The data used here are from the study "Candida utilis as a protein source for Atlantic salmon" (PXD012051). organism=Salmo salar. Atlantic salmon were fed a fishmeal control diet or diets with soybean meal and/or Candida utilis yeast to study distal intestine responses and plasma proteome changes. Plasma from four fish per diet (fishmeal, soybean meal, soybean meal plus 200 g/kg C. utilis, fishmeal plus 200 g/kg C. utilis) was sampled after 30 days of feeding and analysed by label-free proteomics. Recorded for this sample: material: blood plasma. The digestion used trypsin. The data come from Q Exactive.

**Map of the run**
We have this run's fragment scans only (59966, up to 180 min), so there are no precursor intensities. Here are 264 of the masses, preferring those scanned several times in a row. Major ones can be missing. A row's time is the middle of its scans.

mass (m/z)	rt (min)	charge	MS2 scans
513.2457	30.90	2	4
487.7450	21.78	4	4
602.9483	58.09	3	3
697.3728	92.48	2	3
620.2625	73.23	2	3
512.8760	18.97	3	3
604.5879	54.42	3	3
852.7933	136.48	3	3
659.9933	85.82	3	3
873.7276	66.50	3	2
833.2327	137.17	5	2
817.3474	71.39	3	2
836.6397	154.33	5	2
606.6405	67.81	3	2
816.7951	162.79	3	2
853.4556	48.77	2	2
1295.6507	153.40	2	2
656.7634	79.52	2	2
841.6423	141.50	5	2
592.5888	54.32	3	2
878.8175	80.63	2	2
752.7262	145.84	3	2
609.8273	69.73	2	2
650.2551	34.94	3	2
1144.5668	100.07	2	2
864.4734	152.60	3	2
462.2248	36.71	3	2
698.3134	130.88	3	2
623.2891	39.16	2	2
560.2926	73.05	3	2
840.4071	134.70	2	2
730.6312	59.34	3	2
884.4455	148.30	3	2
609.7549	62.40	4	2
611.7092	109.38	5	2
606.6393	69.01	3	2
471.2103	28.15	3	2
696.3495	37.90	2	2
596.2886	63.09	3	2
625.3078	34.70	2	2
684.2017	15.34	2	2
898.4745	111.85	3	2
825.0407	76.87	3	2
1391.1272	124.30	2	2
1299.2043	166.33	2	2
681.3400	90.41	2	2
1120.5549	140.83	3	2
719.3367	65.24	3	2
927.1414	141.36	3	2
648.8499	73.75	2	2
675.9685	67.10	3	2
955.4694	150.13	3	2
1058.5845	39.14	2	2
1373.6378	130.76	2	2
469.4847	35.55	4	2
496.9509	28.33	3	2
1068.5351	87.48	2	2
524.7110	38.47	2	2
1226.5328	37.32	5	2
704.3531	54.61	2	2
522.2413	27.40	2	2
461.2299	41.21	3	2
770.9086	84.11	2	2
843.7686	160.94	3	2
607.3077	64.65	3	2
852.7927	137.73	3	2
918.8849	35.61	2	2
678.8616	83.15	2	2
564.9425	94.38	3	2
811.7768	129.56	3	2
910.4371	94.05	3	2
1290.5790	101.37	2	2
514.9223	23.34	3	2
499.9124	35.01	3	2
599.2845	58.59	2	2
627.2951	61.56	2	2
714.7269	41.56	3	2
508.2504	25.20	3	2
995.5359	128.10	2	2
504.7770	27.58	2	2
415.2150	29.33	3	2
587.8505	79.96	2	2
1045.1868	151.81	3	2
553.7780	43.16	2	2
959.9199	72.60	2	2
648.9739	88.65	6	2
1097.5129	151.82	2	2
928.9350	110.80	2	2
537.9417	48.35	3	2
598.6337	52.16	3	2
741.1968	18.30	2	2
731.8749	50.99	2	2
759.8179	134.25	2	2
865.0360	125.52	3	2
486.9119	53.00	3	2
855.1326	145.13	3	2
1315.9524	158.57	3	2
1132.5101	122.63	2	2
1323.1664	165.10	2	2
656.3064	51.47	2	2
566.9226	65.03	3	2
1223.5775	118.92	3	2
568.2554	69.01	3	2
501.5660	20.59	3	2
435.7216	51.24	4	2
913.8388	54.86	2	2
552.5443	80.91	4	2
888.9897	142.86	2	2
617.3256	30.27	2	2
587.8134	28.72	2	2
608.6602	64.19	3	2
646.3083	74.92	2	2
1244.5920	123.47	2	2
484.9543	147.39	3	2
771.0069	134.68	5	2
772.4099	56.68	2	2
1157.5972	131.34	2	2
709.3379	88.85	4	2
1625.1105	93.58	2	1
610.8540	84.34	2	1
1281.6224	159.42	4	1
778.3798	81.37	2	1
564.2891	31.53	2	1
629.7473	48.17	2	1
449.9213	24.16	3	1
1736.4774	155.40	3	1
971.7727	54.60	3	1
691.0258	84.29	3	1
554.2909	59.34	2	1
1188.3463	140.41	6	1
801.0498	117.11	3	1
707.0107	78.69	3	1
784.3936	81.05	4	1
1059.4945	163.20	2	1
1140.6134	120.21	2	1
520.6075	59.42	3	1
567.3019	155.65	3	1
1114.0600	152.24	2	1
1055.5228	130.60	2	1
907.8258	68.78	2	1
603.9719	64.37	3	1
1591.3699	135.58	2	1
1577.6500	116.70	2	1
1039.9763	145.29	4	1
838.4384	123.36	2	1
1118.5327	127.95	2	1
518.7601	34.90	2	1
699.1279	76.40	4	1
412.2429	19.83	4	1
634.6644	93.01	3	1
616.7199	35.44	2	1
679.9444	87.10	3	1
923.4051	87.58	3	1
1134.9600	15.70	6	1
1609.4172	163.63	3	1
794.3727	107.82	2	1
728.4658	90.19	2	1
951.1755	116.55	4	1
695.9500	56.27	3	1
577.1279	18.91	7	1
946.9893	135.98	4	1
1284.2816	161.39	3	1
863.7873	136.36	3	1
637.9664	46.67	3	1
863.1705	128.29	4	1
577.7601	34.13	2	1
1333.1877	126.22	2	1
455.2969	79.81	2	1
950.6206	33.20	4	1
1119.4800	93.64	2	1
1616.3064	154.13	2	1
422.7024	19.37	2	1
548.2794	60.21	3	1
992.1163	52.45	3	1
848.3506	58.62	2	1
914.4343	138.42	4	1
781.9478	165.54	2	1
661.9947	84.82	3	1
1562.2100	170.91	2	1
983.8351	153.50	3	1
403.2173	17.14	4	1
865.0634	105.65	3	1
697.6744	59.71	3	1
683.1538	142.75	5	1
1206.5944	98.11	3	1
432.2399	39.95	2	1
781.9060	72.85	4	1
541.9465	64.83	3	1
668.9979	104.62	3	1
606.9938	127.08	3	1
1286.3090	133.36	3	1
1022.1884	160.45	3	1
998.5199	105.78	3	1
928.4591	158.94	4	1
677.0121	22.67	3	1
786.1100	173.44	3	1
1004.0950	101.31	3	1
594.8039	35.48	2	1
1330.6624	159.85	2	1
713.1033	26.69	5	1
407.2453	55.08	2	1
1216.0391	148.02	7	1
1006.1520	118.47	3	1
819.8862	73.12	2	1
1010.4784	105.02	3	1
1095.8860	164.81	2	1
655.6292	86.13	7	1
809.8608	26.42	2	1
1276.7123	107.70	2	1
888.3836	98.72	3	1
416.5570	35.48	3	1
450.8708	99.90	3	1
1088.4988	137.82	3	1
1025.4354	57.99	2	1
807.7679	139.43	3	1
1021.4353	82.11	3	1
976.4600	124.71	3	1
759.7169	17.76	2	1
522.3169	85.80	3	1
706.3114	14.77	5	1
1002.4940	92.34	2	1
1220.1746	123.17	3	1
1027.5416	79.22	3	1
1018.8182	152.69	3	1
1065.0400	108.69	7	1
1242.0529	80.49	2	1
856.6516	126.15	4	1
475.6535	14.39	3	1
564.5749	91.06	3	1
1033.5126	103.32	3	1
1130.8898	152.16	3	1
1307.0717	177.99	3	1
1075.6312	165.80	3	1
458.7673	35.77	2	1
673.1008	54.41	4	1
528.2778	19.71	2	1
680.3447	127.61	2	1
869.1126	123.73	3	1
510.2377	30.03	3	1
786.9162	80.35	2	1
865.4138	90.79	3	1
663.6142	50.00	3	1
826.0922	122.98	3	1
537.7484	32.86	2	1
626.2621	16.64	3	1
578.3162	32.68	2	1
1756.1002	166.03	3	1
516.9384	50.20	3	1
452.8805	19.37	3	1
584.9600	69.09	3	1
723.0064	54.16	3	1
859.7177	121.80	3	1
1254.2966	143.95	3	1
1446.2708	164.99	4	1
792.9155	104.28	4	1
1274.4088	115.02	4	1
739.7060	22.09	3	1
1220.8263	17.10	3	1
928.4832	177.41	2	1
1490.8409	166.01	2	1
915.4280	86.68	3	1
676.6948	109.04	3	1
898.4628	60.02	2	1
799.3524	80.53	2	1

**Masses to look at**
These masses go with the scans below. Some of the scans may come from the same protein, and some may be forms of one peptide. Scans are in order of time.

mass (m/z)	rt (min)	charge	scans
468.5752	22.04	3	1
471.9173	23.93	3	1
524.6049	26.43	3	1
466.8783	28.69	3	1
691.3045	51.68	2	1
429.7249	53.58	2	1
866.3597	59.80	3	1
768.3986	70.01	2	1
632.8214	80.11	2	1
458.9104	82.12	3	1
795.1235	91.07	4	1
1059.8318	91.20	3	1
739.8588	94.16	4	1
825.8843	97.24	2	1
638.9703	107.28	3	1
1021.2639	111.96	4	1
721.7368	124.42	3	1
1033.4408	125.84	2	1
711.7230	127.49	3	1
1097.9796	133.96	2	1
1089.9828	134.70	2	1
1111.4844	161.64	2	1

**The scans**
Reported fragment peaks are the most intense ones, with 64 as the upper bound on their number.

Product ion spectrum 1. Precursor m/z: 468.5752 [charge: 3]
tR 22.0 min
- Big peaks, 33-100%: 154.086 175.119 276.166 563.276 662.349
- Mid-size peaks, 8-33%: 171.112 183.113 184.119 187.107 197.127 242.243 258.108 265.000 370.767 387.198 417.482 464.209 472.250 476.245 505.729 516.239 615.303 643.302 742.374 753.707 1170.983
Assignments: 175.119 (y1 +R); 276.166 (y2 +T); 476.245 (y4 +AE); 563.276 (y5 +S); 662.349 (y6 +V); 643.302 (b7); 742.374 (b8 +V); 615.303 (b13²⁺); 387.198 (y3-H2O); 183.113 (b2-NH3); 187.107 (VS internal); 258.108 (GAE internal)
Candidate: AKGAEEGVVSAETR
Reliability: 0.90
Source protein: a variant or close relative of Serum lectin isoform 1 precursor isoform X1 (ssl-2, A0ABM3E246)

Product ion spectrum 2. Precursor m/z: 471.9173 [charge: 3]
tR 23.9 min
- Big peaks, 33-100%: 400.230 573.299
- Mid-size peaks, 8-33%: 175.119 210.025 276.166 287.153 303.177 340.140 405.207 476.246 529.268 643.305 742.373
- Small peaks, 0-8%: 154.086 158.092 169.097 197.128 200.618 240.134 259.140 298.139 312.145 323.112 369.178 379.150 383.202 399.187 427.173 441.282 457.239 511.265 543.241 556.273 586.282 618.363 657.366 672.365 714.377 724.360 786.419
Assignments: 175.119 (y1 +R); 276.166 (y2 +T); 405.207 (y3 +E); 476.246 (y4 +A); 573.299 (y5 +P); 287.153 (y5²⁺); 672.365 (y6 +V); 457.239 (b5); 586.282 (b6 +E); 643.305 (b7 +G); 742.373 (b8 +V); 158.092 (y1-NH3); 259.140 (y2-NH3); 556.273 (y5-NH3); 240.134 (b3-NH3); 724.360 (b8-H2O); 714.377 (a8); 169.097 (PA internal); 197.128 (VP internal); 298.139 (PAE internal); 399.187 (PAET internal)
Candidate: AKGAEEGVVPAETR
Reliability: 0.99
Source protein: Serum lectin isoform 1 precursor isoform X1 (ssl-2, A0ABM3E246)

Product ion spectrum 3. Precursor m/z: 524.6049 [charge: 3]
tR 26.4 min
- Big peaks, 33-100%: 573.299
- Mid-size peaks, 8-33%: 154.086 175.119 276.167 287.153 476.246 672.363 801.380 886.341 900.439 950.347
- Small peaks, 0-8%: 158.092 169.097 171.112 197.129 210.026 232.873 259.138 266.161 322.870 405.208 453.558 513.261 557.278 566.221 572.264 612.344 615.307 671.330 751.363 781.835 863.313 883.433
Relative to scan 2, the neutral mass is about 158.06 Da heavier. Shared peaks include that scan's y1, y2, y3, y4, y5, y5²⁺ and y6. Shifted by that mass: scan 2's b5 to 615.307 (b7 here), b7 to 801.380 (b9 here), b8 to 900.439 (b10 here).
Assignments: 175.119 (y1 +R); 276.167 (y2 +T); 405.208 (y3 +E); 476.246 (y4 +A); 573.299 (y5 +P); 287.153 (y5²⁺); 672.363 (y6 +V); 615.307 (b7); 801.380 (b9 +EG); 900.439 (b10 +V); 158.092 (y1-NH3); 259.138 (y2-NH3); 169.097 (PA internal); 197.129 (VP internal)
Candidate: TGAKGAEEGVVPAETR
Reliability: 0.99
Source protein: a variant or close relative of Serum lectin isoform 1 precursor isoform X1 (ssl-2, A0ABM3E246)

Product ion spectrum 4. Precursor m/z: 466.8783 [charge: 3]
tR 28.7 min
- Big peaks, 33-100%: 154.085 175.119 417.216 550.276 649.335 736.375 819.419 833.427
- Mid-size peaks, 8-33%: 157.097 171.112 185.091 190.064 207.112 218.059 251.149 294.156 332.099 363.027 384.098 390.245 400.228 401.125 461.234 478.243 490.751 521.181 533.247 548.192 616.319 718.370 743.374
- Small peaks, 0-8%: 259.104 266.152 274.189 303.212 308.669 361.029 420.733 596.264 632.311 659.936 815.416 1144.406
Assignments: 175.119 (y1 +R); 303.212 (y2 +K); 390.245 (y3 +S); 550.276 (y4 +C[+57.0215]); 649.335 (y5 +V); 736.375 (y6 +S); 833.427 (y7 +P); 417.216 (y7²⁺); 490.751 (y8²⁺ +F); 218.059 (b2 +C[+57.0215]G); 332.099 (b3 +N); 533.247 (y4-NH3); 632.311 (y5-NH3); 718.370 (y6-H2O); 815.416 (y7-H2O); 401.125 (b4-H2O); 548.192 (b5-H2O); 190.064 (a2); 157.097 (PS-CO internal); 185.091 (PS internal); 259.104 (GNS internal)
Candidate: C[+57.0215]GNSFPSVC[+57.0215]SKR
Reliability: 0.99
Source protein: Serum lectin isoform 1 precursor isoform X1 (ssl-2, A0ABM3E246)

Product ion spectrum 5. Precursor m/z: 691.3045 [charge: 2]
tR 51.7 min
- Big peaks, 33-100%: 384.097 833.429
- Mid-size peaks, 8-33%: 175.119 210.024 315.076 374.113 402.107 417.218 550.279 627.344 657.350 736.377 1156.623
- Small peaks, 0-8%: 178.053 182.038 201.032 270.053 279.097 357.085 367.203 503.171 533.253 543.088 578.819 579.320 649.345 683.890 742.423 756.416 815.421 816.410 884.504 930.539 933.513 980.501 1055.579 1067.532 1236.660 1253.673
Relative to scan 4, this peptide measures about 17.02 Da lighter. Recurring here: scan 4's y1, y4, y5, y6, y7 and y7²⁺. Moved by the same mass: that scan's b3 to 315.076.
Assignments: 175.119 (y1 +R); 550.279 (y4 +C[+57.0215]SK); 649.345 (y5 +V); 736.377 (y6 +S); 833.429 (y7 +P); 417.218 (y7²⁺); 980.501 (y8 +F); 1067.532 (y9 +S); 201.032 (b2 +C[+39.9949]G); 315.076 (b3 +N); 402.107 (b4 +S); 533.253 (y4-NH3); 815.421 (y7-H2O); 816.410 (y7-NH3); 384.097 (b4-H2O); 374.113 (a4)
Candidate: C[+39.9949]GNSFPSVC[+57.0215]SKR
Reliability: 0.75
Source protein: Serum lectin isoform 1 precursor isoform X1 (ssl-2, A0ABM3E246), if the peptide is right

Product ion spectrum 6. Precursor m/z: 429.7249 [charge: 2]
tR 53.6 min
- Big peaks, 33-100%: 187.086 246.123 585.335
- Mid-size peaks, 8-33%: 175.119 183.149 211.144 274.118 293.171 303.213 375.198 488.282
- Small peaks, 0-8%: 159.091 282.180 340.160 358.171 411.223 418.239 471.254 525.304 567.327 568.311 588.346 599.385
Assignments: 175.119 (y1 +R); 375.198 (y3 +AE); 488.282 (y4 +L); 585.335 (y5 +P); 293.171 (y5²⁺); 274.118 (b2 +SW); 358.171 (y3-NH3); 471.254 (y4-NH3); 567.327 (y5-H2O); 568.311 (y5-NH3); 246.123 (a2); 183.149 (PL-CO internal); 211.144 (PL internal); 282.180 (PLA internal); 411.223 (PLAE internal); 159.091 (Imm-W)
Candidate: SWPLAER
Reliability: 0.98
Source protein: Serum lectin isoform 1 precursor isoform X1 (ssl-2, A0ABM3E246)

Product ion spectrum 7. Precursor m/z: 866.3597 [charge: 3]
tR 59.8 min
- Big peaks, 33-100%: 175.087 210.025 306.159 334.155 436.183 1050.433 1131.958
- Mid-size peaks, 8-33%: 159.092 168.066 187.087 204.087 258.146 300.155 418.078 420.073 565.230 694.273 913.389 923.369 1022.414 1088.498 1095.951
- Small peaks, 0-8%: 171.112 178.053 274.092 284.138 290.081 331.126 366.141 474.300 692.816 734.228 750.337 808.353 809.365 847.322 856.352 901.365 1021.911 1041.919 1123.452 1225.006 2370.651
Assignments: 436.183 (y3 +C[+57.0215]EK); 565.230 (y4 +E); 694.273 (y5 +E); 923.369 (y7 +TQ); 913.389 (y15²⁺); 1021.911 (y17²⁺ +GC[+57.0215]); 1050.433 (y18²⁺ +G); 1131.958 (y19²⁺ +Y); 1225.006 (y20²⁺ +W); 334.155 (b2 +FW); 258.146 (y2-H2O); 1041.919 (y18-NH3²⁺); 1123.452 (y19-NH3²⁺); 306.159 (a2); 290.081 (EC[+57.0215] internal); 159.092 (Imm-W); 1022.414 (y17²⁺ iso1)
Candidate: FWYGGC[+57.0215]GGNQNRFETQEEC[+57.0215]EK selected as M+1
Reliability: 0.90
Source protein: Collagen alpha-3(VI) chain isoform X1 (LOC106581666, A0A1S3NVS2)

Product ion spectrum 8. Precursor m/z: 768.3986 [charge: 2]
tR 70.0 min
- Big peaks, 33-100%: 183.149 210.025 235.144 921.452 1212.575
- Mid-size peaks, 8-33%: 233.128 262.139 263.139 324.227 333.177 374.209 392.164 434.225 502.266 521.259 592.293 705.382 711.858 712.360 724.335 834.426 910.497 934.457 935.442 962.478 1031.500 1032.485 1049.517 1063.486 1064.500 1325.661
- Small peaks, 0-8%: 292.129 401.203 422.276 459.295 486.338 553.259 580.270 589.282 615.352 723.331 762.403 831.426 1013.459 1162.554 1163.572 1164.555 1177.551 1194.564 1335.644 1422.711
Assignments: 262.139 (y2 +DK); 333.177 (y3 +A); 434.225 (y4 +T); 521.259 (y5 +S); 592.293 (y6 +A); 705.382 (y7 +L); 834.426 (y8 +E); 921.452 (y9 +S); 1049.517 (y10 +Q); 1212.575 (y11 +Y); 1325.661 (y12 +L); 1422.711 (y13 +P); 711.858 (y13²⁺); 324.227 (b3 +LPL); 615.352 (b5 +YQ); 831.426 (b7 +SE); 1031.500 (y10-H2O); 1032.485 (y10-NH3); 1194.564 (y11-H2O); 183.149 (a2); 292.129 (YQ internal); 374.209 (PLY internal); 401.203 (SELA internal); 502.266 (PLYQ internal); 712.360 (y13²⁺ iso1)
Candidate: LPLYQSELASTADK
Reliability: 0.99
Source protein: Secreted phosphoprotein 24 (spp2, Q710A1)

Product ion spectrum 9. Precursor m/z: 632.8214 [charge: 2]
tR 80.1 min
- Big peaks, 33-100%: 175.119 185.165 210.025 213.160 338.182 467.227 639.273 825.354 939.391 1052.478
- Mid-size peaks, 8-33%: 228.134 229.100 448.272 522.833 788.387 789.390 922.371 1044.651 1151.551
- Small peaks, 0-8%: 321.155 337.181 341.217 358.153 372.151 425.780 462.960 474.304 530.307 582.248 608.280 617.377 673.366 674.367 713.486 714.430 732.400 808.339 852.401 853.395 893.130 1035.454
Assignments: 175.119 (y1 +R); 338.182 (y2 +Y); 467.227 (y3 +E); 582.248 (y4 +D); 639.273 (y5 +G); 825.354 (y6 +W); 939.391 (y7 +N); 1052.478 (y8 +I); 1151.551 (y9 +V); 213.160 (b2 +IV); 321.155 (y2-NH3); 922.371 (y7-NH3); 1035.454 (y8-NH3); 185.165 (a2); 228.134 (IN internal); 358.153 (NWG internal)
Candidate: IVINWGDEYR
Reliability: 0.99
Source protein: Serum lectin isoform 1 precursor isoform X1 (ssl-2, A0ABM3E246)

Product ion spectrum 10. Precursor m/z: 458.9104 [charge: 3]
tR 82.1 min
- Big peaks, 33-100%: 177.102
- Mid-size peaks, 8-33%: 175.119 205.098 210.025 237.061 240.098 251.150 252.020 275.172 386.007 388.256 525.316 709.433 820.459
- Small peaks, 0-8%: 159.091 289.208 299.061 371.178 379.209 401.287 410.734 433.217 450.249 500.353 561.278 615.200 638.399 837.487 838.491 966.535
Assignments: 275.172 (y3 +GAK); 388.256 (y4 +L); 525.316 (y5 +H); 638.399 (y6 +L); 709.433 (y7 +A); 837.487 (y8 +Q); 966.535 (y9 +E); 205.098 (b2 +GF); 820.459 (y8-NH3); 410.734 (y8-NH3²⁺); 177.102 (a2); 251.150 (LH internal); 379.209 (HLGA internal); 450.249 (QALH internal)
Candidate: GFGFEQALHLGAK
Reliability: 0.99
Source protein: Serum lectin isoform 1 precursor isoform X1 (ssl-2, A0ABM3E246)

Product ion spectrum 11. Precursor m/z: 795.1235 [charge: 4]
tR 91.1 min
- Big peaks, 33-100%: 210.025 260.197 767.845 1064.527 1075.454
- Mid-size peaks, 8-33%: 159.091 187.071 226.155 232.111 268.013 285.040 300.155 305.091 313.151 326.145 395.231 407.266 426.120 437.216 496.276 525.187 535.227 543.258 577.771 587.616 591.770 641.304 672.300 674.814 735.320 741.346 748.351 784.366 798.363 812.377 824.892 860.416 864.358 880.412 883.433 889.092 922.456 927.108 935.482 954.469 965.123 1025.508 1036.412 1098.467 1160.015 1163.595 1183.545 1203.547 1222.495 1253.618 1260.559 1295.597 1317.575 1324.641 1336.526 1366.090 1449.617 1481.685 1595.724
Assignments: 260.197 (y2 +IK); 1295.597 (y10); 1481.685 (y11 +W); 741.346 (y11²⁺); 1595.724 (y12 +N); 798.363 (y12²⁺); 187.071 (b2 +GE); 1449.617 (b25-H2O²⁺); 159.091 (Imm-W)
Candidate: GEPNNSGGREPC[+57.0215]IVINWGDEYRWNDIK selected as M+2
Reliability: 0.55
Source protein: Serum lectin isoform 1 precursor isoform X1 (ssl-2, A0ABM3E246), if the peptide is right

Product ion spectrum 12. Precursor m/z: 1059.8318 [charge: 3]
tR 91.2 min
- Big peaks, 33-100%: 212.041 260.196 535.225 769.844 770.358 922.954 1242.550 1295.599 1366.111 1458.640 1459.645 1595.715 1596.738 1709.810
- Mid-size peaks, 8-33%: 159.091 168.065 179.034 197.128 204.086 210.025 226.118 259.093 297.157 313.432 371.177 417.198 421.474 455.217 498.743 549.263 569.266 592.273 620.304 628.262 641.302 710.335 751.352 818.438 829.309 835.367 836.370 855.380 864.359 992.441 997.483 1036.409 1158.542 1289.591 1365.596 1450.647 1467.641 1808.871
Assignments: 260.196 (y2 +IK); 1295.599 (y10); 1595.715 (y12 +NW); 628.262 (b12²⁺); 1467.641 (b14 +IV); 1458.640 (b25²⁺); 1450.647 (b14-NH3); 1242.550 (b22-NH3²⁺); 371.177 (PC[+57.0215]I internal); 159.091 (Imm-W)
Candidate: GEPNNSGGREPC[+57.0215]IVINWGDEYRWNDIK selected as M+2
Reliability: 0.60
Source protein: Serum lectin isoform 1 precursor isoform X1 (ssl-2, A0ABM3E246), if the peptide is right

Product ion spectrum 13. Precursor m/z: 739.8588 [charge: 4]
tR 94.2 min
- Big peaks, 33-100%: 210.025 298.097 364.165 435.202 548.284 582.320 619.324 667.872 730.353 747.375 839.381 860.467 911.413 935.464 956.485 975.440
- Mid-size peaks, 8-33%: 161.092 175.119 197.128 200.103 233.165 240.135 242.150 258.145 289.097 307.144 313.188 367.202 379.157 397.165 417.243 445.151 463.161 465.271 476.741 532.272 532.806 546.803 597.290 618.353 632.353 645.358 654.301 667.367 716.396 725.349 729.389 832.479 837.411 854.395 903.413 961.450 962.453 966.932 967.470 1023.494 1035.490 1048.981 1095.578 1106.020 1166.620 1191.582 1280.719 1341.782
Assignments: 307.144 (y2 +C[+57.0215]K); 364.165 (y3 +G); 435.202 (y4 +A); 548.284 (y5 +I); 619.324 (y6 +A); 747.375 (y7 +Q); 860.467 (y8 +L); 967.470 (y18²⁺); 298.097 (b2 +HC[+57.0215]); 397.165 (b3 +V); 597.290 (b5 +SL); 654.301 (b6 +G); 725.349 (b7 +A); 839.381 (b8 +N); 476.741 (b9²⁺ +L); 1023.494 (b10 +A); 911.413 (b18²⁺); 975.440 (b19²⁺ +Q); 1048.981 (b20²⁺ +F); 730.353 (y7-NH3); 379.157 (b3-H2O); 1191.582 (b12-H2O); 966.932 (b19-NH3²⁺); 200.103 (QA internal); 240.135 (SLG-H2O internal); 242.150 (LQ internal); 258.145 (SLG internal); 289.097 (AGC[+57.0215] internal); 313.188 (LQA internal)
Candidate: HC[+57.0215]VSLGANLASVHSSADDQFLQAIAGC[+57.0215]K
Reliability: 0.99
Source protein: a variant or close relative of Serum lectin isoform 1 precursor isoform X1 (ssl-2, A0ABM3E246)

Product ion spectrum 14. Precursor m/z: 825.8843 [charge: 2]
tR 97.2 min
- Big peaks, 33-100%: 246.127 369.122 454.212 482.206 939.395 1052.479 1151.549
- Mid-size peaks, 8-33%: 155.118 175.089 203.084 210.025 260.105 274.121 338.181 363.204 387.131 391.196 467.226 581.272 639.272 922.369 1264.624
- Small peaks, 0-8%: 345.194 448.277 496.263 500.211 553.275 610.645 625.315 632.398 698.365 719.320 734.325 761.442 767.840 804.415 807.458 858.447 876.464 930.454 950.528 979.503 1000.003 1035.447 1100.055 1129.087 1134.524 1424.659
Relative to scan 9, this peptide measures about 386.13 Da heavier. Recurring here: that scan's y2, y3, y5, y7, y8 and y9.
Assignments: 338.181 (y2 +YR); 467.226 (y3 +E); 639.272 (y5 +GD); 939.395 (y7 +NW); 1052.479 (y8 +I); 1151.549 (y9 +V); 1264.624 (y10 +I); 1424.659 (y11 +C[+57.0215]); 387.131 (b3 +EPC[+57.0215]); 500.211 (b4 +I); 922.369 (y7-NH3); 1035.447 (y8-NH3); 1134.524 (y9-NH3); 369.122 (b3-H2O); 482.206 (b4-H2O); 581.272 (b5-H2O); 246.127 (C[+57.0215]I-CO internal); 274.121 (C[+57.0215]I internal)
Candidate: EPC[+57.0215]IVINWGDEYR
Reliability: 0.99
Source protein: Serum lectin isoform 1 precursor isoform X1 (ssl-2, A0ABM3E246)

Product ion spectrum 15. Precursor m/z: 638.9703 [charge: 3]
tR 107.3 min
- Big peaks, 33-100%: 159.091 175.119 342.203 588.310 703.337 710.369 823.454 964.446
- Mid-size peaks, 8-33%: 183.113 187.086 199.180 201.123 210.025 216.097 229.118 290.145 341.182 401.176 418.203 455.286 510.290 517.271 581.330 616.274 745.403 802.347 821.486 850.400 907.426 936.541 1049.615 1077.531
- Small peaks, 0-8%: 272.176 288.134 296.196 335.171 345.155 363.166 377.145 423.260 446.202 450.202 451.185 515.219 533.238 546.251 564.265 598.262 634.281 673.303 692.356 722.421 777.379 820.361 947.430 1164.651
Assignments: 175.119 (y1 +R); 290.145 (y2 +D); 418.203 (y3 +Q); 517.271 (y4 +V); 588.310 (y5 +A); 703.337 (y6 +D); 850.400 (y7 +F); 907.426 (y8 +G); 964.446 (y9 +G); 1077.531 (y10 +I); 216.097 (b3 +TGG); 363.166 (b4 +F); 450.202 (b5 +S); 401.176 (y3-NH3); 345.155 (b4-H2O); 533.238 (b6-H2O); 634.281 (b7-H2O); 820.361 (b8-H2O); 335.171 (a4); 288.134 (TW internal); 377.145 (GGFD internal); 159.091 (Imm-W)
Candidate: TGGFSTTWIGGFDAVQDR
Reliability: 0.99
Source protein: Serum lectin isoform 1 precursor isoform X1 (ssl-2, A0ABM3E246)

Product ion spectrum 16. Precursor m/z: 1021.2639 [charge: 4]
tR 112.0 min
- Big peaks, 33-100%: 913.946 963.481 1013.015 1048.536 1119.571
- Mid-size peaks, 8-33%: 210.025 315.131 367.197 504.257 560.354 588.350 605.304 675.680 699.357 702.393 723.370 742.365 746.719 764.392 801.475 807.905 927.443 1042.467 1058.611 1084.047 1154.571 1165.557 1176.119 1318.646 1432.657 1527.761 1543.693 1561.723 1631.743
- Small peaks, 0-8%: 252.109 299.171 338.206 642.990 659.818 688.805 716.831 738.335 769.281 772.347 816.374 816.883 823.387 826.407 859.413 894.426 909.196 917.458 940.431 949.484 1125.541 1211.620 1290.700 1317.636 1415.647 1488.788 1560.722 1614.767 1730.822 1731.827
Assignments: nothing assigned
Candidate: no confident match

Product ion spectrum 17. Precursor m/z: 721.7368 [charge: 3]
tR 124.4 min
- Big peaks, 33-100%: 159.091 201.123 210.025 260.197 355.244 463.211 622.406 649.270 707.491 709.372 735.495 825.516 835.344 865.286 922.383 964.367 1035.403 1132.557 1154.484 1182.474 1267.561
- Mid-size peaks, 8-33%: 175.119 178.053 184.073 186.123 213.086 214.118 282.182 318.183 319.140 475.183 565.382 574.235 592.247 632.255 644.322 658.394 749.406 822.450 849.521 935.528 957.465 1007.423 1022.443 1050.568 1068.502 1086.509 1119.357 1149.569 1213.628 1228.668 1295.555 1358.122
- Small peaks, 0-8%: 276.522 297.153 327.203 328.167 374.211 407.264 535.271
Assignments: 260.197 (y2 +IK); 709.372 (y6); 822.450 (y7 +I); 935.528 (y8 +L); 1050.568 (y9 +D); 1213.628 (y10 +Y); 355.244 (b3 +RVV); 565.382 (b5 +PL); 622.406 (b6 +G); 735.495 (b7 +L); 849.521 (b8 +N); 1228.668 (b11 +TYD); 707.491 (a7); 318.183 (FGI internal); 319.140 (NFG internal)
Candidate: RVVPLGLNTYDLIMNFGIK
Reliability: 0.99
Source protein: Secreted phosphoprotein 24 (spp2, Q710A1)

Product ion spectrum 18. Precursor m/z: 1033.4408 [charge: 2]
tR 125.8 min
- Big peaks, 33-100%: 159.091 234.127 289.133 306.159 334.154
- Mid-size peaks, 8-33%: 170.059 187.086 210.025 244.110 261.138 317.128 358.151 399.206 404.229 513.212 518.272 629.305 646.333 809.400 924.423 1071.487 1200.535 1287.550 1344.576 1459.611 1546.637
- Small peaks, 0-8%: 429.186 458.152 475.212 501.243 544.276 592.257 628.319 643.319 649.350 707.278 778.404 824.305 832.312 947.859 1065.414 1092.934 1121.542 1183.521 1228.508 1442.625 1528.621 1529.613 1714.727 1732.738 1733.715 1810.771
Assignments: 404.229 (y3 +WAK); 518.272 (y4 +N); 646.333 (y5 +Q); 809.400 (y6 +Y); 924.423 (y7 +D); 1071.487 (y8 +F); 1200.535 (y9 +E); 1287.550 (y10 +S); 1344.576 (y11 +G); 1459.611 (y12 +D); 1546.637 (y13 +S); 1732.738 (y14 +W); 334.154 (b2 +WF); 501.243 (y4-NH3); 629.305 (y5-NH3); 1183.521 (y9-NH3); 592.257 (y9-NH3²⁺); 1528.621 (y13-H2O); 1529.613 (y13-NH3); 1714.727 (y14-H2O); 306.159 (a2); 429.186 (QNW internal); 159.091 (Imm-W)
Candidate: WFWSDGSEFDYQNWAK
Reliability: 0.99
Source protein: Serum lectin isoform 1 precursor isoform X1 (ssl-2, A0ABM3E246)

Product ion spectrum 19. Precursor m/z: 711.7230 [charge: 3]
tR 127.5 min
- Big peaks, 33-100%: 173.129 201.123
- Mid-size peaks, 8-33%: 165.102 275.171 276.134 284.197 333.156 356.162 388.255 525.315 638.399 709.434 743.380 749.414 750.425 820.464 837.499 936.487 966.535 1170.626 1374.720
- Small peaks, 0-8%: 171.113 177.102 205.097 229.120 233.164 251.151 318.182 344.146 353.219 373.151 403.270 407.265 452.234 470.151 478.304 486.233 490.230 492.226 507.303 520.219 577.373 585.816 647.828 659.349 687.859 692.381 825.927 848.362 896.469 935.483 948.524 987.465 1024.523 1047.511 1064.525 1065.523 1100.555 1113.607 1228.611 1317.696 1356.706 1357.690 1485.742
Against scan 10, this peptide measures about 758.44 Da heavier. Shared peaks include scan 10's y3, y4, y5, y6, y7, y8 and y9.
Assignments: 275.171 (y3 +GAK); 388.255 (y4 +L); 525.315 (y5 +H); 638.399 (y6 +L); 709.434 (y7 +A); 837.499 (y8 +Q); 966.535 (y9 +E); 1113.607 (y10 +F); 1170.626 (y11 +G); 585.816 (y11²⁺); 1317.696 (y12 +F); 659.349 (y12²⁺); 1374.720 (y13 +G); 687.859 (y13²⁺); 201.123 (b2 +TV); 820.464 (y8-NH3); 948.524 (y9-H2O); 1356.706 (y13-H2O); 1357.690 (y13-NH3); 1485.742 (y14-NH3); 743.380 (y14-NH3²⁺); 353.219 (b4-H2O); 173.129 (a2); 171.113 (LG internal); 177.102 (GF-CO internal); 205.097 (GF internal); 251.151 (LH internal); 276.134 (FQ internal); 284.197 (LGL internal); 318.182 (GLF internal); 333.156 (FQG internal)
Candidate: TVLGLFQGFGFEQALHLGAK
Reliability: 0.99
Source protein: Serum lectin isoform 1 precursor isoform X1 (ssl-2, A0ABM3E246)

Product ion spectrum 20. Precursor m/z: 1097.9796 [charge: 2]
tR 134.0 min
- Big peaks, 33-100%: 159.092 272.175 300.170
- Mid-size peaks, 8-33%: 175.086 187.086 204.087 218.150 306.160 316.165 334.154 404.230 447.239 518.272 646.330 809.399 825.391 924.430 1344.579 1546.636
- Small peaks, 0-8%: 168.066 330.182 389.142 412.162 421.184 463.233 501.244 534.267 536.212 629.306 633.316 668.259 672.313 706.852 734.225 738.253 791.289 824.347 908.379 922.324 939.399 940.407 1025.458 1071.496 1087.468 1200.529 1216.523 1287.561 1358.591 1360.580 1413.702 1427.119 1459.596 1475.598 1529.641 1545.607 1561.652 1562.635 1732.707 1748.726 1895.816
Assignments: nothing assigned
Candidate: no reliable match

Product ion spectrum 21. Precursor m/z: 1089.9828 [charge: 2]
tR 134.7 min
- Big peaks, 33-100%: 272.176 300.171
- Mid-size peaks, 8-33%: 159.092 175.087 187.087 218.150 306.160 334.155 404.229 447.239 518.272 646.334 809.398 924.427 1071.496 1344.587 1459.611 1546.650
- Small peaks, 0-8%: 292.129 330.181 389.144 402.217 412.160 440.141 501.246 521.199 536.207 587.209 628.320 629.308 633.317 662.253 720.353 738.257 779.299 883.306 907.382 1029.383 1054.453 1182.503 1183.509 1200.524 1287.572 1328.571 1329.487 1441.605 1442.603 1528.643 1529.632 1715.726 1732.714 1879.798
Relative to scan 18, this peptide measures about 113.08 Da heavier. Shared peaks include that scan's y7, y8, y9, y10, y11, y12, y13 and y14. Moved by the same mass: scan 18's b2 to 447.239 (b3 here).
Assignments: 218.150 (y2 +AK); 404.229 (y3 +W); 518.272 (y4 +N); 646.334 (y5 +Q); 809.398 (y6 +Y); 924.427 (y7 +D); 1071.496 (y8 +F); 1200.524 (y9 +E); 1287.572 (y10 +S); 1344.587 (y11 +G); 1459.611 (y12 +D); 1546.650 (y13 +S); 1732.714 (y14 +W); 1879.798 (y15 +F); 300.171 (b2 +LW); 447.239 (b3 +F); 633.317 (b4 +W); 720.353 (b5 +S); 501.246 (y4-NH3); 629.308 (y5-NH3); 907.382 (y7-NH3); 1054.453 (y8-NH3); 1183.509 (y9-NH3); 1441.605 (y12-H2O); 1442.603 (y12-NH3); 1528.643 (y13-H2O); 1529.632 (y13-NH3); 1715.726 (y14-NH3); 272.176 (a2); 292.129 (YQ internal); 306.160 (WF-CO internal); 334.155 (WF internal); 389.144 (WSD internal); 521.199 (DYQN internal); 159.092 (Imm-W)
Candidate: LWFWSDGSEFDYQNWAK
Reliability: 0.99
Source protein: Serum lectin isoform 1 precursor isoform X1 (ssl-2, A0ABM3E246)

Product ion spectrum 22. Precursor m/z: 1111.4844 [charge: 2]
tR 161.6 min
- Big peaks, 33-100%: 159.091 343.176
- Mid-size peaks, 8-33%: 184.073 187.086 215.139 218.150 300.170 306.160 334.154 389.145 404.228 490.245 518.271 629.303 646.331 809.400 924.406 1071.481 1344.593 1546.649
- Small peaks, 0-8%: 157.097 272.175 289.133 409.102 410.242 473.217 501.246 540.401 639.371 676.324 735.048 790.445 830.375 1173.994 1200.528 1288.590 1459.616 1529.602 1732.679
Against scan 21, the neutral mass is about 43.00 Da heavier. Recurring here: that scan's y4, y5, y6, y8, y9, y11, y12 and y13. Moved by the same mass: that scan's b2 to 343.176, b3 to 490.245, b4 to 676.324.
Assignments: 218.150 (y2 +AK); 404.228 (y3 +W); 518.271 (y4 +N); 646.331 (y5 +Q); 809.400 (y6 +Y); 1071.481 (y8 +FD); 1200.528 (y9 +E); 1344.593 (y11 +GS); 1459.616 (y12 +D); 1546.649 (y13 +S); 157.097 (b1 +[+43.0058]-L); 343.176 (b2 +W); 490.245 (b3 +F); 676.324 (b4 +W); 501.246 (y4-NH3); 629.303 (y5-NH3); 1529.602 (y13-NH3); 306.160 (WF-CO internal); 334.154 (WF internal); 389.145 (WSD internal); 159.091 (Imm-W)
Candidate: [+43.0058]-LWFWSDGSEFDYQNWAK
Reliability: 0.85
Source protein: Serum lectin isoform 1 precursor isoform X1 (ssl-2, A0ABM3E246)

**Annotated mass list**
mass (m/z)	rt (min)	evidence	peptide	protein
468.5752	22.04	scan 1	AKGAEEGVVSAETR	a variant or close relative of ssl-2
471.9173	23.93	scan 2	AKGAEEGVVPAETR	ssl-2
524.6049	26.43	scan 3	TGAKGAEEGVVPAETR	a variant or close relative of ssl-2
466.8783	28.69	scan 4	C[+57.0215]GNSFPSVC[+57.0215]SKR	ssl-2
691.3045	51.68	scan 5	C[+39.9949]GNSFPSVC[+57.0215]SKR (uncertain)	ssl-2, if the peptide is right
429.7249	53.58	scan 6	SWPLAER	ssl-2
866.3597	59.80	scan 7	FWYGGC[+57.0215]GGNQNRFETQEEC[+57.0215]EK selected as M+1	Collagen alpha-3(VI) chain isoform X1 (A0A1S3NVS2)
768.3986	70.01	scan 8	LPLYQSELASTADK	spp2
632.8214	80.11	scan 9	IVINWGDEYR	ssl-2
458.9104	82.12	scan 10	GFGFEQALHLGAK	ssl-2
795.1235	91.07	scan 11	GEPNNSGGREPC[+57.0215]IVINWGDEYRWNDIK selected as M+2 (uncertain)	ssl-2, if the peptide is right
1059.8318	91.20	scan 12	GEPNNSGGREPC[+57.0215]IVINWGDEYRWNDIK selected as M+2 (uncertain)	ssl-2, if the peptide is right
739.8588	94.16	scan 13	HC[+57.0215]VSLGANLASVHSSADDQFLQAIAGC[+57.0215]K	a variant or close relative of ssl-2
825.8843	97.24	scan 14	EPC[+57.0215]IVINWGDEYR	ssl-2
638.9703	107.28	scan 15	TGGFSTTWIGGFDAVQDR	ssl-2
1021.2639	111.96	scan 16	unknown	-
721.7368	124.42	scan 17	RVVPLGLNTYDLIMNFGIK	spp2
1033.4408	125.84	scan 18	WFWSDGSEFDYQNWAK	ssl-2
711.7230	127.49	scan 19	TVLGLFQGFGFEQALHLGAK	ssl-2
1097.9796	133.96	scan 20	unknown	-
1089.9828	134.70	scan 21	LWFWSDGSEFDYQNWAK	ssl-2
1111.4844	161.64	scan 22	[+43.0058]-LWFWSDGSEFDYQNWAK	ssl-2

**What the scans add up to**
- Scans 1, 2, 3, 4, 6, 9, 10, 13, 14, 15, 18, 19, 21 and 22: 13 peptides of Serum lectin isoform 1 precursor isoform X1 (ssl-2, A0ABM3E246) or of its close relatives. Scans 5, 11 and 12 may belong here too.
- Scans 8 and 17: 2 peptides of Secreted phosphoprotein 24 (spp2, Q710A1). These scans cover residues 20-33 and 61-79 of its 196 residues.